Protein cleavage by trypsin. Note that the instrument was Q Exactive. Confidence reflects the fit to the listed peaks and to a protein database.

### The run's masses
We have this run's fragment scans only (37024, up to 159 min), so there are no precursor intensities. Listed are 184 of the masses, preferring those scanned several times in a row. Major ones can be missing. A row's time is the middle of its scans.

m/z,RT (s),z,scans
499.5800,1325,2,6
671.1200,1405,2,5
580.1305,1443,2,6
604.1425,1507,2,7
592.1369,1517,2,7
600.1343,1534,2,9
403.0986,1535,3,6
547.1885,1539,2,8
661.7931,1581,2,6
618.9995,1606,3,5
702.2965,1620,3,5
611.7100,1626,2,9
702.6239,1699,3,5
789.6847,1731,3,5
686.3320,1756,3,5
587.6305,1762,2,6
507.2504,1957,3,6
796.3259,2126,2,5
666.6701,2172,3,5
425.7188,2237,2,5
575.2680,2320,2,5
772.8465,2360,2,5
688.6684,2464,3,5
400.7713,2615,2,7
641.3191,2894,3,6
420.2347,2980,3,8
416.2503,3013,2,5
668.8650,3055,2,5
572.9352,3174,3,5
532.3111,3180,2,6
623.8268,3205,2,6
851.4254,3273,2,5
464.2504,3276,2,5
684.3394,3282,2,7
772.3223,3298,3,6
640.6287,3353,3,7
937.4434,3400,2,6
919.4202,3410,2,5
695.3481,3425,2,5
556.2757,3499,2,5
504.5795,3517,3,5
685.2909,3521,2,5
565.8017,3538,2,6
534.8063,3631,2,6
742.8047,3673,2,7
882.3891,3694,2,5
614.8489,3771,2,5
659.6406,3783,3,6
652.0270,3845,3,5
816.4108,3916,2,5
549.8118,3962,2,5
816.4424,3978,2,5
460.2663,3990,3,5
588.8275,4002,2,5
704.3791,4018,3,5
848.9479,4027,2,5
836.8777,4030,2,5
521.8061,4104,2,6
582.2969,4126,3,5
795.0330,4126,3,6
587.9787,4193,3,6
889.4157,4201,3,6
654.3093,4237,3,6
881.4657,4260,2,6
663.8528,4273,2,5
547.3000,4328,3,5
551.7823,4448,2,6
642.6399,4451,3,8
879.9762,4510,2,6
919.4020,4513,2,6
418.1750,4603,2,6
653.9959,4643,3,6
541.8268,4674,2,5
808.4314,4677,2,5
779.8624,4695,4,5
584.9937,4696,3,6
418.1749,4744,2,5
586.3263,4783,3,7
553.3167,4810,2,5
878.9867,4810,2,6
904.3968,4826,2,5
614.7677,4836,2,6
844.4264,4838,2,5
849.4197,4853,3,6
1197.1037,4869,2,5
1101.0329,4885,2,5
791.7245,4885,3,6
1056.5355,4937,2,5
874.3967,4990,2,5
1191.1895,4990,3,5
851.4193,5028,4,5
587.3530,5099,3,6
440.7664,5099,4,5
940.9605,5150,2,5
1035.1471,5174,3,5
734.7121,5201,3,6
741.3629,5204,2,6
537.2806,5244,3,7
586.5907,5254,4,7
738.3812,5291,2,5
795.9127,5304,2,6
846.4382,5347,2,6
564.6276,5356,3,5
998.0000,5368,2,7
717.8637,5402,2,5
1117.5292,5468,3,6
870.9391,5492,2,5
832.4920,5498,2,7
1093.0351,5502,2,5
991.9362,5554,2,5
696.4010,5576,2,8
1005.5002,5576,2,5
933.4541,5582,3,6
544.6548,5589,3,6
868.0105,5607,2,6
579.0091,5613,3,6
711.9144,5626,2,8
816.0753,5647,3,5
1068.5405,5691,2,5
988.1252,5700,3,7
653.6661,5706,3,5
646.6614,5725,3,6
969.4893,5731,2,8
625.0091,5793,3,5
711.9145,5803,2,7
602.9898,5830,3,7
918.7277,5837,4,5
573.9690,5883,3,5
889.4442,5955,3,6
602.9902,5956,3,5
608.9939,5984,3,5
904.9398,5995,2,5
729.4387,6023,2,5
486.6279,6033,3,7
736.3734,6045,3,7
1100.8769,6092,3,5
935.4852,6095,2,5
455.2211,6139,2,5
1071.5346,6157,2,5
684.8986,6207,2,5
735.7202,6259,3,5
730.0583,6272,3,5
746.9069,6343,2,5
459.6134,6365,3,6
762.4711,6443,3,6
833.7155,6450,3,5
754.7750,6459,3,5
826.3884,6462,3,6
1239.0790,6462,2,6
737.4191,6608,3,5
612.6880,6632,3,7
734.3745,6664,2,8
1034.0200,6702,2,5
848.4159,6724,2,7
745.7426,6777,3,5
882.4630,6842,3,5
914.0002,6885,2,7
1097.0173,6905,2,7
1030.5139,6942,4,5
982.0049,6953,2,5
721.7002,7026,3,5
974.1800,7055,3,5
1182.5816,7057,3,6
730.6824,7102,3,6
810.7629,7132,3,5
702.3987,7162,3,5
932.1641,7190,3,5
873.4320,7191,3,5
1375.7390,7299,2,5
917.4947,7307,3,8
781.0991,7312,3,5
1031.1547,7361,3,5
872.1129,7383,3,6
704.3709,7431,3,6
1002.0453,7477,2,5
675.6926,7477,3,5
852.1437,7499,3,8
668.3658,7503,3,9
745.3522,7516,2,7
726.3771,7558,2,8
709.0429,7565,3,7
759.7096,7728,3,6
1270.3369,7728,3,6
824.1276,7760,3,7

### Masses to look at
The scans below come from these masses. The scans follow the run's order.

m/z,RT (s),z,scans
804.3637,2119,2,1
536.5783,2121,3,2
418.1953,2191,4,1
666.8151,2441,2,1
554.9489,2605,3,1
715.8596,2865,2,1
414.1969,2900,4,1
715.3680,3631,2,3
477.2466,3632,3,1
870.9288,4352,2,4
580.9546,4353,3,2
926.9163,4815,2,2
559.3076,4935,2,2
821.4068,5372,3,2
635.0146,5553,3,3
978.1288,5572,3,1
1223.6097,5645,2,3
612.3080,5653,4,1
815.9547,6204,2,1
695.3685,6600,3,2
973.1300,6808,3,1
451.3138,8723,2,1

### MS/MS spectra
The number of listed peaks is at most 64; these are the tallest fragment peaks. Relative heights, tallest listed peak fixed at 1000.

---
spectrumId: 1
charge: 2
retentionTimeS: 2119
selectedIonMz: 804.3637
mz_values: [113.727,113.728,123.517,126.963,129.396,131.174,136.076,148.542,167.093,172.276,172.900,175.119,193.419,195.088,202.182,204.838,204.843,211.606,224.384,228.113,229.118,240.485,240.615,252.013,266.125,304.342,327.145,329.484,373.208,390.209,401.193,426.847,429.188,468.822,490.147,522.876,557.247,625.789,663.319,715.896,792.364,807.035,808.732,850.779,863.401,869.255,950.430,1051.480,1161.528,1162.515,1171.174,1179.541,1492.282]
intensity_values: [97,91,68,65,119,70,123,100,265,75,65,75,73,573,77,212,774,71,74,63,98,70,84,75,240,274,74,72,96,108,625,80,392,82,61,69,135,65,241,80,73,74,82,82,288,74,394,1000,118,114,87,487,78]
Peaks accounted for: 136.076 is Y immonium; 175.119 is y1+; 266.125 is internal AGH; 390.209 is y4+; 401.193 is a4+; 429.188 is b4+; 557.247 is b5+; 663.319 is y6+; 792.364 is y7+; 863.401 is y8+; 950.430 is y9+; 1051.480 is y10+; 1161.528 is y11-H2O+; 1162.515 is y11-NH3+; 1179.541 is y11+
Shortlist:
1. YAGHQTSAESWGTGR - confident

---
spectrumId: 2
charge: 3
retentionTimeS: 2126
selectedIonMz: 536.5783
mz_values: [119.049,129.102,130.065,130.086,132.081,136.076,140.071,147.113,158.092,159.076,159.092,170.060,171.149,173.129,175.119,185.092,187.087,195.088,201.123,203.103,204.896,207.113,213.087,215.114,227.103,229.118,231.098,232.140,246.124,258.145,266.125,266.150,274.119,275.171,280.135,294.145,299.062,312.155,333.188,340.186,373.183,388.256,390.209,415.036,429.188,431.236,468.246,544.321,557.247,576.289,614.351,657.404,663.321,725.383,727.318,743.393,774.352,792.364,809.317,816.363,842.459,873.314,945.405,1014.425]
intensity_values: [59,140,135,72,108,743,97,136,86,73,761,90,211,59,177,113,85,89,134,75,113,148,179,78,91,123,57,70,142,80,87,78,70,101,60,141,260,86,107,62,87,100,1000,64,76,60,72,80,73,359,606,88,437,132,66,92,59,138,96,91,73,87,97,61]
The same neutral mass as scan 1, at another charge and at about the same time. Shared peaks include that scan's b4+, b5+, y1+, y4+, y6+ and y7+.
Peaks accounted for: 136.076 is Y immonium; 158.092 is y1-NH3+; 159.076 is internal SA; 159.092 is W immonium; 175.119 is y1+; 195.088 is internal GH; 207.113 is a2+; 215.114 is y2-NH3+; 232.140 is y2+; 266.125 is internal HQ; 274.119 is b3-H2O+; 280.135 is y5-NH3++; 333.188 is y3+; 373.183 is y4-NH3+; 390.209 is y4+; 429.188 is b4+; 557.247 is b5+; 576.289 is y5+; 663.321 is y6+; 727.318 is b7-H2O+; 774.352 is y7-H2O+; 792.364 is y7+; 816.363 is b8+; 945.405 is b9+; 1014.425 is b10-H2O+
Shortlist:
1. YAGHQTSAESWGTGR - confident

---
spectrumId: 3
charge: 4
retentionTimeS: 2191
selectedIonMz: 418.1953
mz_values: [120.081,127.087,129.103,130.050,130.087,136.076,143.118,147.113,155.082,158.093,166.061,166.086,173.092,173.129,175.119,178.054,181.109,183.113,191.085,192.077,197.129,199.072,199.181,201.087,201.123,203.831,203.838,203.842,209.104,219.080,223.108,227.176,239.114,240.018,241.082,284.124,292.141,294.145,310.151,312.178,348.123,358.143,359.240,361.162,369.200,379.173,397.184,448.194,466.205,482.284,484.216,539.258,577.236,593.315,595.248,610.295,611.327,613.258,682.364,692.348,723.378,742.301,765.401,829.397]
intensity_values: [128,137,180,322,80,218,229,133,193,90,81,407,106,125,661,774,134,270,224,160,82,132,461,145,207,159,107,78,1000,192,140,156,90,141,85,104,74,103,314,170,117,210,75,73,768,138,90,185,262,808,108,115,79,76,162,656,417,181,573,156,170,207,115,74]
Peaks accounted for: 158.093 is y1-NH3+; 173.092 is internal AE-CO; 175.119 is y1+; 181.109 is a2+; 191.085 is internal M[Oxidation]A-CO; 201.087 is internal AE; 209.104 is b2+; 219.080 is internal M[Oxidation]A; 239.114 is internal HT; 292.141 is b3-H2O+; 310.151 is b3+; 312.178 is y2+; 348.123 is internal M[Oxidation]AE; 369.200 is y3+; 379.173 is b4-H2O+; 397.184 is b4+; 466.205 is b5-H2O+; 482.284 is y4+; 484.216 is b5+; 593.315 is y5-H2O+; 595.248 is b6-H2O+; 611.327 is y5+; 613.258 is b6+; 682.364 is y6+; 742.301 is b7+; 765.401 is y7-CH4SO+; 829.397 is y7+
Shortlist:
1. AHTSSEEVM[Oxidation]AELGHR - confident

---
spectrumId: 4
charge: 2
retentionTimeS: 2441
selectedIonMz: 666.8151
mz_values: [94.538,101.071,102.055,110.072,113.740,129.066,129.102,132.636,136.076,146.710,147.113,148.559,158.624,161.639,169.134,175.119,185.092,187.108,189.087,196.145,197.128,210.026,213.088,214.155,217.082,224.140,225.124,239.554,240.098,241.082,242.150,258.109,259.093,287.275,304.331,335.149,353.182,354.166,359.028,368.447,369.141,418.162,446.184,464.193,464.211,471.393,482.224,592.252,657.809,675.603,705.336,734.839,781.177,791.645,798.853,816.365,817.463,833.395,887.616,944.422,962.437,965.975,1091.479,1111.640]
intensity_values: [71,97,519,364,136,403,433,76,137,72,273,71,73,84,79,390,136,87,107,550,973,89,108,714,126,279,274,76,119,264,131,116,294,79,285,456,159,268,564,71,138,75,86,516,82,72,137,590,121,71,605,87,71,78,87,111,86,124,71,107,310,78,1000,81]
Peaks accounted for: 101.071 is a1+; 102.055 is E immonium; 175.119 is y1+; 214.155 is a2+; 224.140 is b2-H2O+; 225.124 is b2-NH3+; 240.098 is internal EQ-H2O; 241.082 is internal EE-H2O; 242.150 is b2+; 258.109 is internal EQ; 259.093 is internal EE; 335.149 is y2+; 353.182 is b3-H2O+; 354.166 is b3-NH3+; 446.184 is y3-H2O+; 464.193 is y3+; 482.224 is b4-H2O+; 592.252 is y4+; 657.809 is precursor-H2O++; 705.336 is y5+; 816.365 is y6-NH3+; 833.395 is y6+; 944.422 is y7-H2O+; 962.437 is y7+; 1091.479 is y8+
Shortlist:
1. QIEEQLQEC[Carbamidomethyl]R - confident

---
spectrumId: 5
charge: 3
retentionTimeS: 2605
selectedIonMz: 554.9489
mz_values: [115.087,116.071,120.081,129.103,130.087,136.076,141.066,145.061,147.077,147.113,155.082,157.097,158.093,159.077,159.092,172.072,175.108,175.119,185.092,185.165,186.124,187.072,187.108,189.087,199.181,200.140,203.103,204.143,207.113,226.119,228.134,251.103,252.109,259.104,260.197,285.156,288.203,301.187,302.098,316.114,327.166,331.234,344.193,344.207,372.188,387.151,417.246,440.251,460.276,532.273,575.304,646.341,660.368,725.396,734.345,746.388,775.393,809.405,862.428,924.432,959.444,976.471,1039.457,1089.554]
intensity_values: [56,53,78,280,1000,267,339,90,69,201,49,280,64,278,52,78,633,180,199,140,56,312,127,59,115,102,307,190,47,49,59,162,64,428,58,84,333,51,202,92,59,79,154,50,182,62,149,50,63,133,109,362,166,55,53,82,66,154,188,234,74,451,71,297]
Peaks accounted for: 158.093 is y1-NH3+; 175.108 is a2+; 175.119 is y1+; 185.092 is b2-H2O+; 203.103 is b2+; 259.104 is internal SGN; 285.156 is internal GNI; 288.203 is y2+; 372.188 is internal SGNI; 417.246 is y3+; 532.273 is y4+; 660.368 is y5+; 775.393 is y6+; 862.428 is y7+; 959.444 is y8-NH3+; 976.471 is y8+; 1089.554 is y9+
Shortlist:
1. TTSGNIINSDKDELR - confident

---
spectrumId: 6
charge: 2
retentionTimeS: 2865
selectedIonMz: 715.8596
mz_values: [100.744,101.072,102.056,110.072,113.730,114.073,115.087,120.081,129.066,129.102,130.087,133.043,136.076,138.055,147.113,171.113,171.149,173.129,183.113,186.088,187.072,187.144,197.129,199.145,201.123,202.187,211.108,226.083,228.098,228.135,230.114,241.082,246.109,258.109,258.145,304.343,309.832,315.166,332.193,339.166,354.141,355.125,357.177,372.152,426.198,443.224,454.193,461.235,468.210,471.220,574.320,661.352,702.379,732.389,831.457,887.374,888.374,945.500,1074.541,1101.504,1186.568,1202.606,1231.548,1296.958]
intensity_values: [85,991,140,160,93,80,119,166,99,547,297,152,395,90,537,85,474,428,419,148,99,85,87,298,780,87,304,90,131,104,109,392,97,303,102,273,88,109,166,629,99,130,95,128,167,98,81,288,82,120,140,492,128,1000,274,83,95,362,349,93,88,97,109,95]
Peaks accounted for: 101.072 is Q immonium; 102.056 is a1+; 129.102 is y1-H2O+; 130.087 is y1-NH3+; 147.113 is y1+; 171.113 is internal VA; 186.088 is internal NA; 201.123 is a2+; 211.108 is b2-H2O+; 228.135 is internal VQ; 230.114 is internal QE-CO; 258.109 is internal QE; 258.145 is internal VAS; 315.166 is y3-NH3+; 332.193 is y3+; 339.166 is b3-H2O+; 354.141 is internal QEN-H2O; 357.177 is b3+; 372.152 is internal QEN; 443.224 is y4-H2O+; 461.235 is y4+; 468.210 is b4-H2O+; 471.220 is internal VQEN; 574.320 is y5+; 661.352 is y6+; 732.389 is y7+; 831.457 is y8+; 945.500 is y9+; 1074.541 is y10+; 1202.606 is y11+
Shortlist:
1. EVQENVASLENAK - confident

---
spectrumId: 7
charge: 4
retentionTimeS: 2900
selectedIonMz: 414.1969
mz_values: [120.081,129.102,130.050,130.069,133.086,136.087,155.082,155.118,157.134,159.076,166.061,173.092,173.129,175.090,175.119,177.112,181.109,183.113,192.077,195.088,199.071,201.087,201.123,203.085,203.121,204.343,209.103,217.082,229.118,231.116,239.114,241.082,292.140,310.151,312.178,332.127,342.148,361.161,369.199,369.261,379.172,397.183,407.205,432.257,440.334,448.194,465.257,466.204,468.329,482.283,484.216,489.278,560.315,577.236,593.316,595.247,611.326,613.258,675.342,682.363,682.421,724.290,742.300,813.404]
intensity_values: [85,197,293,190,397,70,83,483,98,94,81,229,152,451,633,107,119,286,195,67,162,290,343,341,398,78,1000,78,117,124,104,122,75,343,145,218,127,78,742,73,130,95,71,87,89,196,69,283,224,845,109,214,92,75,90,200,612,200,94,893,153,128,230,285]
Against scan 3, this peptide measures about 15.99 Da lighter. The peaks in common include scan 3's b6+, b7+, y1+, y2+, y3+, y4+, y5+ and y6+. Moved by the same mass: scan 3's y7+ to 813.404.
Peaks accounted for: 173.092 is internal AE-CO; 175.090 is internal MA-CO; 175.119 is y1+; 181.109 is a2+; 195.088 is internal GH; 199.071 is internal SE-H2O; 201.087 is internal AE; 201.123 is internal EV-CO; 203.085 is internal MA; 203.121 is internal VM-CO; 209.103 is b2+; 217.082 is internal SE; 229.118 is internal EV; 231.116 is internal VM; 239.114 is internal HT; 292.140 is b3-H2O+; 310.151 is b3+; 312.178 is y2+; 332.127 is internal MAE; 369.199 is y3+; 379.172 is b4-H2O+; 397.183 is b4+; 407.205 is y7++; 465.257 is y4-NH3+; 466.204 is b5-H2O+; 482.283 is y4+; 484.216 is b5+; 593.316 is y5-H2O+; 595.247 is b6-H2O+; 611.326 is y5+; 613.258 is b6+; 682.363 is y6+; 724.290 is b7-H2O+; 742.300 is b7+; 813.404 is y7+
Shortlist:
1. AHTSSEEVMAELGHR - confident

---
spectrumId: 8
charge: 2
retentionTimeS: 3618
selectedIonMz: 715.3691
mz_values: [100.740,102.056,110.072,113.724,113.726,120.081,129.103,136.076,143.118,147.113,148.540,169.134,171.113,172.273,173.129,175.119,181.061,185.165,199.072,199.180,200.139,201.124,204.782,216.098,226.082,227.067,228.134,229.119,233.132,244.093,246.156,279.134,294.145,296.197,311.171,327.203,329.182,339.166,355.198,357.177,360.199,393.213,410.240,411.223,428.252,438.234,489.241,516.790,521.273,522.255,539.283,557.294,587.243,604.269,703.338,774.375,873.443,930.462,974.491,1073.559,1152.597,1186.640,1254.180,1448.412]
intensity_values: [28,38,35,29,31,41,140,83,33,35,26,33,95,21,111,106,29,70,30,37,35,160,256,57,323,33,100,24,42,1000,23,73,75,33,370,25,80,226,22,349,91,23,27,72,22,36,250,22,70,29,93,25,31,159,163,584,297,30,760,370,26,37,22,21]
Peaks accounted for: 102.056 is a1+; 143.118 is internal VA-CO; 171.113 is internal VA; 173.129 is internal VT-CO; 175.119 is y1+; 200.139 is internal NI-CO; 201.124 is internal VT; 216.098 is a2+; 226.082 is b2-H2O+; 227.067 is b2-NH3+; 228.134 is internal NI; 244.093 is b2+; 246.156 is y2+; 327.203 is internal NIV; 329.182 is a3+; 339.166 is b3-H2O+; 357.177 is b3+; 360.199 is y3+; 428.252 is internal NIVT; 438.234 is b4-H2O+; 489.241 is y4+; 539.283 is b5-H2O+; 557.294 is b5+; 587.243 is y5-NH3+; 604.269 is y5+; 703.338 is y6+; 774.375 is y7+; 873.443 is y8+; 974.491 is y9+; 1073.559 is y10+; 1186.640 is y11+
Shortlist:
1. ENIVTVAVDENAR - confident

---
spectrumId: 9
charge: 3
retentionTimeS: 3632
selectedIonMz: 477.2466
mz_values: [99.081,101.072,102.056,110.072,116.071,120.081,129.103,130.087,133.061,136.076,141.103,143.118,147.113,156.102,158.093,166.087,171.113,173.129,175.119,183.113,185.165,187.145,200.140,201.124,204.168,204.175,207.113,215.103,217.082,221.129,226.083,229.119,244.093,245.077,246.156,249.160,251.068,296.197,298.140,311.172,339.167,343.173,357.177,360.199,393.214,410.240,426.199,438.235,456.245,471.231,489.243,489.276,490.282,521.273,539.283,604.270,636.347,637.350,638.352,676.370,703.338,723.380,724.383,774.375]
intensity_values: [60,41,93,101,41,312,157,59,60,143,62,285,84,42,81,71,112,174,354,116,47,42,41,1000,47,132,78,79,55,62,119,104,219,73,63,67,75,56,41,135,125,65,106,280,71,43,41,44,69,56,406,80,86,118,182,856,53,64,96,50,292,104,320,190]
The same neutral mass as scan 8, in a different charge state and at about the same time. The peaks in common include scan 8's b3+, y1+, y2+, y3+, y4+, y5+, y6+ and y7+.
Peaks accounted for: 102.056 is a1+; 143.118 is internal VA-CO; 158.093 is y1-NH3+; 171.113 is internal VA; 173.129 is internal VT-CO; 175.119 is y1+; 183.113 is internal VT-H2O; 201.124 is internal VT; 215.103 is internal VD; 217.082 is internal DE-CO; 226.083 is b2-H2O+; 244.093 is b2+; 245.077 is internal DE; 246.156 is y2+; 339.167 is b3-H2O+; 343.173 is y3-NH3+; 357.177 is b3+; 360.199 is y3+; 438.235 is b4-H2O+; 456.245 is b4+; 471.231 is y4-H2O+; 489.243 is y4+; 539.283 is b5-H2O+; 604.270 is y5+; 638.352 is b6-H2O+; 703.338 is y6+; 774.375 is y7+
Shortlist:
1. ENIVTVAVDENAR - confident

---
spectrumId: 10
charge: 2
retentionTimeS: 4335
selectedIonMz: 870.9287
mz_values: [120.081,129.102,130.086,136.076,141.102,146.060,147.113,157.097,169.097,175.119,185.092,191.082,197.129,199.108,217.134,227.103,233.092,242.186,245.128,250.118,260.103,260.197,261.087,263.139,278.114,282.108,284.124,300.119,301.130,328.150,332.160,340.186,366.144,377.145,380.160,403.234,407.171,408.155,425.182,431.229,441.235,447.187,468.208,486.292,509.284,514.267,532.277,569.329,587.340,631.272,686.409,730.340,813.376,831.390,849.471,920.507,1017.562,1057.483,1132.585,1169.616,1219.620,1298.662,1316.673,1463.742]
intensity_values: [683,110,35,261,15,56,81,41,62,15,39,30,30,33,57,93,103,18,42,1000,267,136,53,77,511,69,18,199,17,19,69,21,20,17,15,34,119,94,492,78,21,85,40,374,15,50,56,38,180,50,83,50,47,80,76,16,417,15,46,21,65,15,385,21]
Peaks accounted for: 120.081 is F immonium; 129.102 is y1-H2O+; 130.086 is y1-NH3+; 136.076 is Y immonium; 141.102 is internal PA-CO; 147.113 is y1+; 157.097 is internal PS-CO; 169.097 is internal PA; 185.092 is internal PS; 199.108 is internal TP; 217.134 is internal FP-CO; 227.103 is internal PE; 242.186 is y2-H2O+; 245.128 is internal FP; 250.118 is a2+; 260.103 is b2-H2O+; 260.197 is y2+; 261.087 is b2-NH3+; 263.139 is internal YV; 278.114 is b2+; 282.108 is internal PSD-H2O; 284.124 is internal DPA; 300.119 is internal PSD; 328.150 is internal TPE; 332.160 is internal FPS; 340.186 is internal PEI; 407.171 is b3-H2O+; 408.155 is b3-NH3+; 425.182 is b3+; 431.229 is internal PAYV; 441.235 is internal TPEI; 447.187 is internal FPSD; 468.208 is internal PSDPA; 486.292 is y4+; 509.284 is y9++; 532.277 is internal PAYVT; 569.329 is y5-H2O+; 587.340 is y5+; 631.272 is internal PSDPAY; 686.409 is y6+; 849.471 is y7+; 920.507 is y8+; 1017.562 is y9+; 1132.585 is y10+; 1219.620 is y11+; 1298.662 is y12-H2O+; 1316.673 is y12+; 1463.742 is y13+
Shortlist:
1. NYFPSDPAYVTPEIK - confident

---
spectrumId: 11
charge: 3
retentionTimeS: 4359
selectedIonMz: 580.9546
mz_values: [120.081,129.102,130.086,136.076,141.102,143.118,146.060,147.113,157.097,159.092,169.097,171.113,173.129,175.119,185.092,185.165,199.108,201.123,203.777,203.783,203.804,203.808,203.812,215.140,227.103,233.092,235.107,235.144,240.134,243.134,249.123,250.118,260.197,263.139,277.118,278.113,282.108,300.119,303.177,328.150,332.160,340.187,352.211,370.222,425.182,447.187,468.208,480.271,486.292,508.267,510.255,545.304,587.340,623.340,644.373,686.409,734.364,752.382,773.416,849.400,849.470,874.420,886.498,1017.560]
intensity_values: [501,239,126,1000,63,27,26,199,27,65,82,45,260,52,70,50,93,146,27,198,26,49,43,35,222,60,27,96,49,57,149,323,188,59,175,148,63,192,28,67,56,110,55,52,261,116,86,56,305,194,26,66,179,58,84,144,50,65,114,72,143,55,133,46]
Same neutral mass as scan 10, at another charge and at about the same time. Shared peaks include scan 10's b3+, y1+, y2+, y4+, y5+, y6+, y7+ and y9+.
Peaks accounted for: 120.081 is F immonium; 129.102 is y1-H2O+; 130.086 is y1-NH3+; 136.076 is Y immonium; 141.102 is internal PA-CO; 147.113 is y1+; 157.097 is internal PS-CO; 169.097 is internal PA; 171.113 is internal TP-CO; 173.129 is internal VT-CO; 185.092 is internal PS; 199.108 is internal TP; 201.123 is internal VT; 215.140 is internal EI-CO; 227.103 is internal PE; 235.107 is internal AY; 235.144 is internal YV-CO; 243.134 is internal EI; 250.118 is a2+; 260.197 is y2+; 263.139 is internal YV; 278.113 is b2+; 282.108 is internal PSD-H2O; 300.119 is internal PSD; 328.150 is internal TPE; 332.160 is internal FPS; 340.187 is internal PEI; 425.182 is b3+; 447.187 is internal FPSD; 468.208 is internal PSDPA; 486.292 is y4+; 587.340 is y5+; 686.409 is y6+; 849.470 is y7+; 1017.560 is y9+
Shortlist:
1. NYFPSDPAYVTPEIK - confident

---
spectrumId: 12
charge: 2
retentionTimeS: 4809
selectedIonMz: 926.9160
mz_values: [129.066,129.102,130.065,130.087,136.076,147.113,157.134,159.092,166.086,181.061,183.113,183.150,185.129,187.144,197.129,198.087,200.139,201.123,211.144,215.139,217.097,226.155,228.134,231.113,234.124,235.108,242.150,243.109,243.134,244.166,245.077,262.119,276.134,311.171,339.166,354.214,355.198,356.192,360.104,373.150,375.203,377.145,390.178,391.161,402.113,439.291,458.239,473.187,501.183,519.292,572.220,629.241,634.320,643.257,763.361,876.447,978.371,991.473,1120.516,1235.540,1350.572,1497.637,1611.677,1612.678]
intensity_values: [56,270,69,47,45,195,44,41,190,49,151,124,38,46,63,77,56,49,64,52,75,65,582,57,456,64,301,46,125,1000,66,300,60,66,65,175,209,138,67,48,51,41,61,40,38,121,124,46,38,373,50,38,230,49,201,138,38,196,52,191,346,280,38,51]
Peaks accounted for: 129.066 is b2+; 129.102 is y1-H2O+; 130.087 is y1-NH3+; 147.113 is y1+; 157.134 is internal AL-CO; 185.129 is internal AL; 200.139 is internal LN-CO; 215.139 is internal LE-CO; 226.155 is y2-H2O+; 228.134 is internal LN; 234.124 is internal NF-CO; 242.150 is b3+; 243.134 is internal LE; 244.166 is y2+; 245.077 is internal DE; 262.119 is internal NF; 276.134 is internal FQ; 339.166 is b4-NH3+; 354.214 is y3-H2O+; 355.198 is y3-NH3+; 356.192 is b4+; 360.104 is internal DDE; 375.203 is internal LNF; 377.145 is internal NFD; 391.161 is internal DFQ; 473.187 is internal DEDL; 519.292 is y4+; 634.320 is y5+; 763.361 is y6+; 876.447 is y7+; 991.473 is y8+; 1120.516 is y9+; 1235.540 is y10+; 1350.572 is y11+; 1497.637 is y12+; 1611.677 is y13+; 1612.678 is y13+ isotope
Shortlist:
1. GALNFDDEDLEDFQPK - confident

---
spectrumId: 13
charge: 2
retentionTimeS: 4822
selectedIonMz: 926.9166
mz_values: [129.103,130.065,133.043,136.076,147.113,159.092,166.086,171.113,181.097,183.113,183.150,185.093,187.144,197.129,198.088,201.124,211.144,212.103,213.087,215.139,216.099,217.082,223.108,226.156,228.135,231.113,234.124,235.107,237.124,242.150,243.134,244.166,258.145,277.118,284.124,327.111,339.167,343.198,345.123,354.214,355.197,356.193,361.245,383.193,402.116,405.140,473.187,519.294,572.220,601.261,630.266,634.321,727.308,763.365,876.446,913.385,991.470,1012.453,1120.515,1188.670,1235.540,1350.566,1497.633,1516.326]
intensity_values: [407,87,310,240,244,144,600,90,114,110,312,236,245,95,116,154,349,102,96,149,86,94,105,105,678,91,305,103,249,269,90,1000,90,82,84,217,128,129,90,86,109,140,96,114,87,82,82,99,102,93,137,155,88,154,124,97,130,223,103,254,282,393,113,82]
The same precursor as scan 12 and at about the same time. Shared peaks include that scan's y5+, y6+, y7+, y8+, y9+, y10+, y11+ and y12+.
Peaks accounted for: 129.103 is y1-H2O+; 147.113 is y1+; 226.156 is y2-H2O+; 242.150 is b3+; 244.166 is y2+; 339.167 is b4-NH3+; 354.214 is y3-H2O+; 355.197 is y3-NH3+; 356.193 is b4+; 473.187 is internal DEDL; 519.294 is y4+; 601.261 is b6-NH3+; 634.321 is y5+; 763.365 is y6+; 876.446 is y7+; 991.470 is y8+; 1120.515 is y9+; 1235.540 is y10+; 1350.566 is y11+; 1497.633 is y12+
Shortlist:
1. GALNFDDEDLEDFQPK - confident

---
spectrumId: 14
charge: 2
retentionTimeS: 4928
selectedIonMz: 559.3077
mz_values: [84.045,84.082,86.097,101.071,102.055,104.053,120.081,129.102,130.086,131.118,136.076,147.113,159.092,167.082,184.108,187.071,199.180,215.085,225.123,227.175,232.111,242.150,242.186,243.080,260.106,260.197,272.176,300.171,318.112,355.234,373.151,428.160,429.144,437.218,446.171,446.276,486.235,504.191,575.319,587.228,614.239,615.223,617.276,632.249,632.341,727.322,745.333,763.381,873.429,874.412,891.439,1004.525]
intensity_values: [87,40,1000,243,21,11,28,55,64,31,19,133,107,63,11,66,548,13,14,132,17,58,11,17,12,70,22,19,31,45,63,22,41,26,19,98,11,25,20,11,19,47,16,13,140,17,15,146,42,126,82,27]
Peaks accounted for: 84.045 is E-H2O immonium; 84.082 is K-NH3 immonium; 86.097 is L/I immonium; 101.071 is Q immonium; 102.055 is E immonium; 104.053 is M immonium; 129.102 is y1-H2O+; 130.086 is y1-NH3+; 147.113 is y1+; 159.092 is W immonium; 187.071 is internal GE; 199.180 is a2+; 227.175 is b2+; 232.111 is internal QM-CO; 242.150 is internal LQ; 242.186 is y2-H2O+; 260.106 is internal QM; 260.197 is y2+; 272.176 is internal WL-CO; 300.171 is internal WL; 318.112 is internal MGE; 355.234 is b3+; 373.151 is internal GEW; 437.218 is y7-H2O++; 446.171 is internal QMGE; 446.276 is y3+; 486.235 is internal GEWL; 504.191 is internal MGEW; 575.319 is y4+; 632.341 is y5+; 763.381 is y6+; 873.429 is y7-H2O+; 874.412 is y7-NH3+; 891.439 is y7+; 1004.525 is y8+
Shortlist:
1. LLQMGEWLK - confident

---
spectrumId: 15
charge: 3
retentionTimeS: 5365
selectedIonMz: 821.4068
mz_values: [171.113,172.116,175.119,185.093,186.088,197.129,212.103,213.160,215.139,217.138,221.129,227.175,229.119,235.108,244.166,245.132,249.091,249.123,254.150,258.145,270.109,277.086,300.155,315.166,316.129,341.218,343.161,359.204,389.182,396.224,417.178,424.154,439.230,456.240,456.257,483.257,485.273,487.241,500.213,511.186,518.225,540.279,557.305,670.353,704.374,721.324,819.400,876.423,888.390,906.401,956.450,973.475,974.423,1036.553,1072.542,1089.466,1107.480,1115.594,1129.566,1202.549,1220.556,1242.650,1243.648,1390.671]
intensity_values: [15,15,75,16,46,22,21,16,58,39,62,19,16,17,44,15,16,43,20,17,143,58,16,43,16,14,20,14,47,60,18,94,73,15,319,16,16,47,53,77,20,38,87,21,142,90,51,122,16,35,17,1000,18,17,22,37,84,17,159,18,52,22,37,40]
Peaks accounted for: 171.113 is internal IG; 175.119 is y1+; 185.093 is internal SP; 186.088 is internal GQ; 197.129 is internal VP; 221.129 is internal FT-CO; 227.175 is internal LL; 235.108 is internal FS; 249.091 is a2+; 249.123 is internal FT; 254.150 is internal GVP; 258.145 is internal SGL; 270.109 is internal PGD; 277.086 is b2+; 315.166 is internal GSGL; 341.218 is internal GLLG; 359.204 is y3+; 396.224 is internal PIGQ; 417.178 is internal PGDF; 424.154 is b3+; 439.230 is y4-NH3+; 456.257 is y4+; 487.241 is y9++; 511.186 is b4+; 518.225 is internal PGDFT; 540.279 is y5-NH3+; 557.305 is y5+; 704.374 is y6+; 721.324 is b6+; 819.400 is y7+; 876.423 is y8+; 888.390 is b8-H2O+; 906.401 is b8+; 956.450 is y9-NH3+; 973.475 is y9+; 1072.542 is y10+; 1089.466 is b11-H2O+; 1107.480 is b11+; 1129.566 is y11+; 1202.549 is b12-H2O+; 1220.556 is b12+; 1242.650 is y12+; 1390.671 is b14+
Shortlist:
1. M[Oxidation]EFSPIGQGSGLLGVPGDFTPPSR - confident

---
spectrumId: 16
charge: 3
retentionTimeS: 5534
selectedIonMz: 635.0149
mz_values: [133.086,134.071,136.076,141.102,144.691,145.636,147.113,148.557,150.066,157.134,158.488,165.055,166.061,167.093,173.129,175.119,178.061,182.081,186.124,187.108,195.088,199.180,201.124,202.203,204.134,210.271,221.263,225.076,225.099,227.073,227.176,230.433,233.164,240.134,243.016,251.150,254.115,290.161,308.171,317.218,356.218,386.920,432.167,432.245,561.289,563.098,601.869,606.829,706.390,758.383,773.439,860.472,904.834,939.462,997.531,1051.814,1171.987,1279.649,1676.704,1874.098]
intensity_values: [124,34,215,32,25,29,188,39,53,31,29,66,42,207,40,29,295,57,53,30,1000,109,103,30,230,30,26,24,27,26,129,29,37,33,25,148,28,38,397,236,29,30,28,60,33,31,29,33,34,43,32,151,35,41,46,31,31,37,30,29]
Peaks accounted for: 147.113 is y1+; 167.093 is a2+; 173.129 is internal SL-CO; 186.124 is y2-H2O+; 187.108 is y2-NH3+; 195.088 is b2+; 199.180 is internal LL-CO; 201.124 is internal SL; 204.134 is y2+; 225.099 is internal HS; 227.176 is internal LL; 251.150 is internal HL; 290.161 is b3-H2O+; 308.171 is b3+; 317.218 is y3+; 432.245 is y4+; 561.289 is y5+; 773.439 is y7+; 860.472 is y8+; 997.531 is y9+
Shortlist:
1. GHLLGSLDLHSLVEDLGK - confident

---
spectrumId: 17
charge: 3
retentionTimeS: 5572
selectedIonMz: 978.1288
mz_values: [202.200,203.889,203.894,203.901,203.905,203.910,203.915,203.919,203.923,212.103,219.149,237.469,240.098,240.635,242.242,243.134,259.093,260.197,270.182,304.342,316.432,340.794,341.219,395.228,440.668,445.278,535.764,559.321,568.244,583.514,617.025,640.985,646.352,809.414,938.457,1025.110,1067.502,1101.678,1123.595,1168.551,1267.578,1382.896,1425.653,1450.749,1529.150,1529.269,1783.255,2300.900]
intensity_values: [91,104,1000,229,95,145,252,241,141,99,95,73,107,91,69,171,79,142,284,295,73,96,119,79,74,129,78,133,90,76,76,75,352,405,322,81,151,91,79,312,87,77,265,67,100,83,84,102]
Peaks accounted for: 260.197 is y2+; 270.182 is b3+; 341.219 is b4+; 445.278 is y4+; 559.321 is y5+; 646.352 is y6+; 809.414 is y7+; 938.457 is y8+; 1067.502 is y9+; 1168.551 is y10+; 1425.653 is y12+
Shortlist:
1. GVLAC[Carbamidomethyl]LDGYM[Oxidation]NIALEQTEEYSNGQLK - probable

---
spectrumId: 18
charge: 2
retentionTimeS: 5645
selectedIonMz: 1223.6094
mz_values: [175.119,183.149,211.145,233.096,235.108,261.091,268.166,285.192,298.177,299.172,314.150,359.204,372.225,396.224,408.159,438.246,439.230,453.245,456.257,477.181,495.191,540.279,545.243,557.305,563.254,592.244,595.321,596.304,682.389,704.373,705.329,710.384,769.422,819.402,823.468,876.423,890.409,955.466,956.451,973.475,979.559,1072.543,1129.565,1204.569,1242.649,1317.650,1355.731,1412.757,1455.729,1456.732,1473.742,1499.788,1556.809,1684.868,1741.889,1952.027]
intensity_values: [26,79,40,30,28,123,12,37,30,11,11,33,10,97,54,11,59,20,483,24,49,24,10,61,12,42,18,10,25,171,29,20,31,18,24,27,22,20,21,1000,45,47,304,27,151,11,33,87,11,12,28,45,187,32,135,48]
Against scan 15, this peptide measures about 15.99 Da lighter. Shared peaks include scan 15's y5+, y6+, y7+, y8+, y9+, y10+, y11+ and y12+. Shifted by that mass: scan 15's b2+ to 261.091, b3+ to 408.159, b4+ to 495.191, b6+ to 705.329, b8+ to 890.409.
Peaks accounted for: 175.119 is y1+; 183.149 is internal PI-CO; 211.145 is internal PI; 233.096 is a2+; 235.108 is internal FS; 261.091 is b2+; 268.166 is internal PIG; 298.177 is internal SPI; 299.172 is internal IGQ; 359.204 is y3+; 396.224 is internal PIGQ; 408.159 is b3+; 438.246 is y4-H2O+; 439.230 is y4-NH3+; 453.245 is internal PIGQG; 456.257 is y4+; 477.181 is b4-H2O+; 495.191 is b4+; 540.279 is y5-NH3+; 557.305 is y5+; 592.244 is b5+; 704.373 is y6+; 705.329 is b6+; 819.402 is y7+; 876.423 is y8+; 890.409 is b8+; 955.466 is y9-H2O+; 956.451 is y9-NH3+; 973.475 is y9+; 1072.543 is y10+; 1129.565 is y11+; 1204.569 is b12+; 1242.649 is y12+; 1317.650 is b13+; 1355.731 is y13+; 1412.757 is y14+; 1455.729 is b15-H2O+; 1456.732 is b15-H2O+ isotope; 1473.742 is b15+; 1499.788 is y15+; 1556.809 is y16+; 1684.868 is y17+; 1741.889 is y18+; 1952.027 is y20+
Shortlist:
1. MEFSPIGQGSGLLGVPGDFTPPSR - confident

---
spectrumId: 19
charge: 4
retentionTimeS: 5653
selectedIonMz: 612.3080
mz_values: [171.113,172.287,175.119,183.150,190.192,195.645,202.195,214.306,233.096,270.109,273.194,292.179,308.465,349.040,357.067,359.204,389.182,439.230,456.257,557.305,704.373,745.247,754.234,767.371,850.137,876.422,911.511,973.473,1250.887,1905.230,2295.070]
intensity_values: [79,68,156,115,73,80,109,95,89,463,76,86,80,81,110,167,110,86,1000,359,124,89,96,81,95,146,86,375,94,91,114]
The same neutral mass as scan 18, at another charge and at about the same time. The peaks in common include that scan's y1+, y3+, y4+, y5+, y6+, y8+ and y9+.
Peaks accounted for: 171.113 is internal IG; 175.119 is y1+; 233.096 is a2+; 270.109 is internal PGD; 359.204 is y3+; 439.230 is y4-NH3+; 456.257 is y4+; 557.305 is y5+; 704.373 is y6+; 876.422 is y8+; 973.473 is y9+
Shortlist:
1. MEFSPIGQGSGLLGVPGDFTPPSR - probable

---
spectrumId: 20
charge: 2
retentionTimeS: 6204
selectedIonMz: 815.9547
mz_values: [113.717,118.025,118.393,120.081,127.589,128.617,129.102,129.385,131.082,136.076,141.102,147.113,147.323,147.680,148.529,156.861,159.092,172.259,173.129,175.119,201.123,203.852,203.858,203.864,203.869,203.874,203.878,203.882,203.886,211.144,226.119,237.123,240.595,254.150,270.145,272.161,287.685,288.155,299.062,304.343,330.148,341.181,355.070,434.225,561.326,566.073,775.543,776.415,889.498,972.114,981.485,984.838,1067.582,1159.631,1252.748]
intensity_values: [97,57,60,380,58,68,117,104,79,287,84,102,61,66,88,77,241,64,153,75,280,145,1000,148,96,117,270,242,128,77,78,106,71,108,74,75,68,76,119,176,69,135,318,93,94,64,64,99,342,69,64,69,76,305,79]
Peaks accounted for: 129.102 is y1-H2O+; 147.113 is y1+; 173.129 is a2+; 201.123 is b2+; 254.150 is internal LSA-H2O; 270.145 is b3-H2O+; 272.161 is internal LSA; 288.155 is b3+; 341.181 is b4-H2O+; 434.225 is y4+; 776.415 is y8+; 889.498 is y9+; 1159.631 is y12+
Shortlist:
1. SLSALGNVISALAEGTK - probable

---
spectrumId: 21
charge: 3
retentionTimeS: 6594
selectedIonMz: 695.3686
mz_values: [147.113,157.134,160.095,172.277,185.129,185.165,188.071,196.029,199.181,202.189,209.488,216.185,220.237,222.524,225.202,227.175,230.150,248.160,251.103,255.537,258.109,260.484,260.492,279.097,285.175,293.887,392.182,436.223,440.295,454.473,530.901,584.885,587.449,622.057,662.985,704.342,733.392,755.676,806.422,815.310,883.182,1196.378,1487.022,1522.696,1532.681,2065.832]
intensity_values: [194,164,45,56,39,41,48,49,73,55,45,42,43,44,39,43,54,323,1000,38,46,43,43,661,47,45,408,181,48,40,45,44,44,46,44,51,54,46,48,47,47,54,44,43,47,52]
Peaks accounted for: nothing assigned
Shortlist: no confident match

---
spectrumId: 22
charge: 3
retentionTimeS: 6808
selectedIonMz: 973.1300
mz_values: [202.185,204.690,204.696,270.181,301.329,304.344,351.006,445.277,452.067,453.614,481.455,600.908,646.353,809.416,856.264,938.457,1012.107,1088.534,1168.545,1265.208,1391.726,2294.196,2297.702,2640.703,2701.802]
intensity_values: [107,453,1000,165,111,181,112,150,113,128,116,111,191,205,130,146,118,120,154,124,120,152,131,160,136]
Peaks accounted for: 270.181 is b3+; 445.277 is y4+; 646.353 is y6+; 809.416 is y7+; 938.457 is y8+; 1168.545 is y10+
Shortlist:
1. GVLAC[Carbamidomethyl]LDGYMNIALEQTEEYSNGQLK with an M+1 precursor - possible

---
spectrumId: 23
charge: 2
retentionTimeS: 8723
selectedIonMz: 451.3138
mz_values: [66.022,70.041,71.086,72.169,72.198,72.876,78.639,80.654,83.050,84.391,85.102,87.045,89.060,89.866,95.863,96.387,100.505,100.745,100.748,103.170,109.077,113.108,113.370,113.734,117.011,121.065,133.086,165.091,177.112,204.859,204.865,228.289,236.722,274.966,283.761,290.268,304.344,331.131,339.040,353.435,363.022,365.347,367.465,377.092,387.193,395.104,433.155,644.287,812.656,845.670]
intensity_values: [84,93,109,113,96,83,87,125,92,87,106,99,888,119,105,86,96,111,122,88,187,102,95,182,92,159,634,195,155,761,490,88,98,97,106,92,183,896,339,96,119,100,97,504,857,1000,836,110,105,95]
Peaks accounted for: nothing assigned
Shortlist: no peptide assigned

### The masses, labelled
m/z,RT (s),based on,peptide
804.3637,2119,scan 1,YAGHQTSAESWGTGR
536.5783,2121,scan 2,YAGHQTSAESWGTGR
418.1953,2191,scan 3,AHTSSEEVM[Oxidation]AELGHR
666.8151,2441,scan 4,QIEEQLQEC[Carbamidomethyl]R
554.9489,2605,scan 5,TTSGNIINSDKDELR
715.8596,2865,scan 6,EVQENVASLENAK
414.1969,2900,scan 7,AHTSSEEVMAELGHR
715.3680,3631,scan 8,ENIVTVAVDENAR
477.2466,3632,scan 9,ENIVTVAVDENAR
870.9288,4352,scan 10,NYFPSDPAYVTPEIK
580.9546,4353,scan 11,NYFPSDPAYVTPEIK
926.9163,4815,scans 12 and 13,GALNFDDEDLEDFQPK
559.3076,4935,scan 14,LLQMGEWLK
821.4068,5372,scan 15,M[Oxidation]EFSPIGQGSGLLGVPGDFTPPSR
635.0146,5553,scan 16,GHLLGSLDLHSLVEDLGK
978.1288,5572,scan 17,GVLAC[Carbamidomethyl]LDGYM[Oxidation]NIALEQTEEYSNGQLK
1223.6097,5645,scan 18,MEFSPIGQGSGLLGVPGDFTPPSR
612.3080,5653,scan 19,MEFSPIGQGSGLLGVPGDFTPPSR
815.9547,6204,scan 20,SLSALGNVISALAEGTK
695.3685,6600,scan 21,unlabelled
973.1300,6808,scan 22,GVLAC[Carbamidomethyl]LDGYMNIALEQTEEYSNGQLK with an M+1 precursor (uncertain)
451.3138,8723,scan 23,unlabelled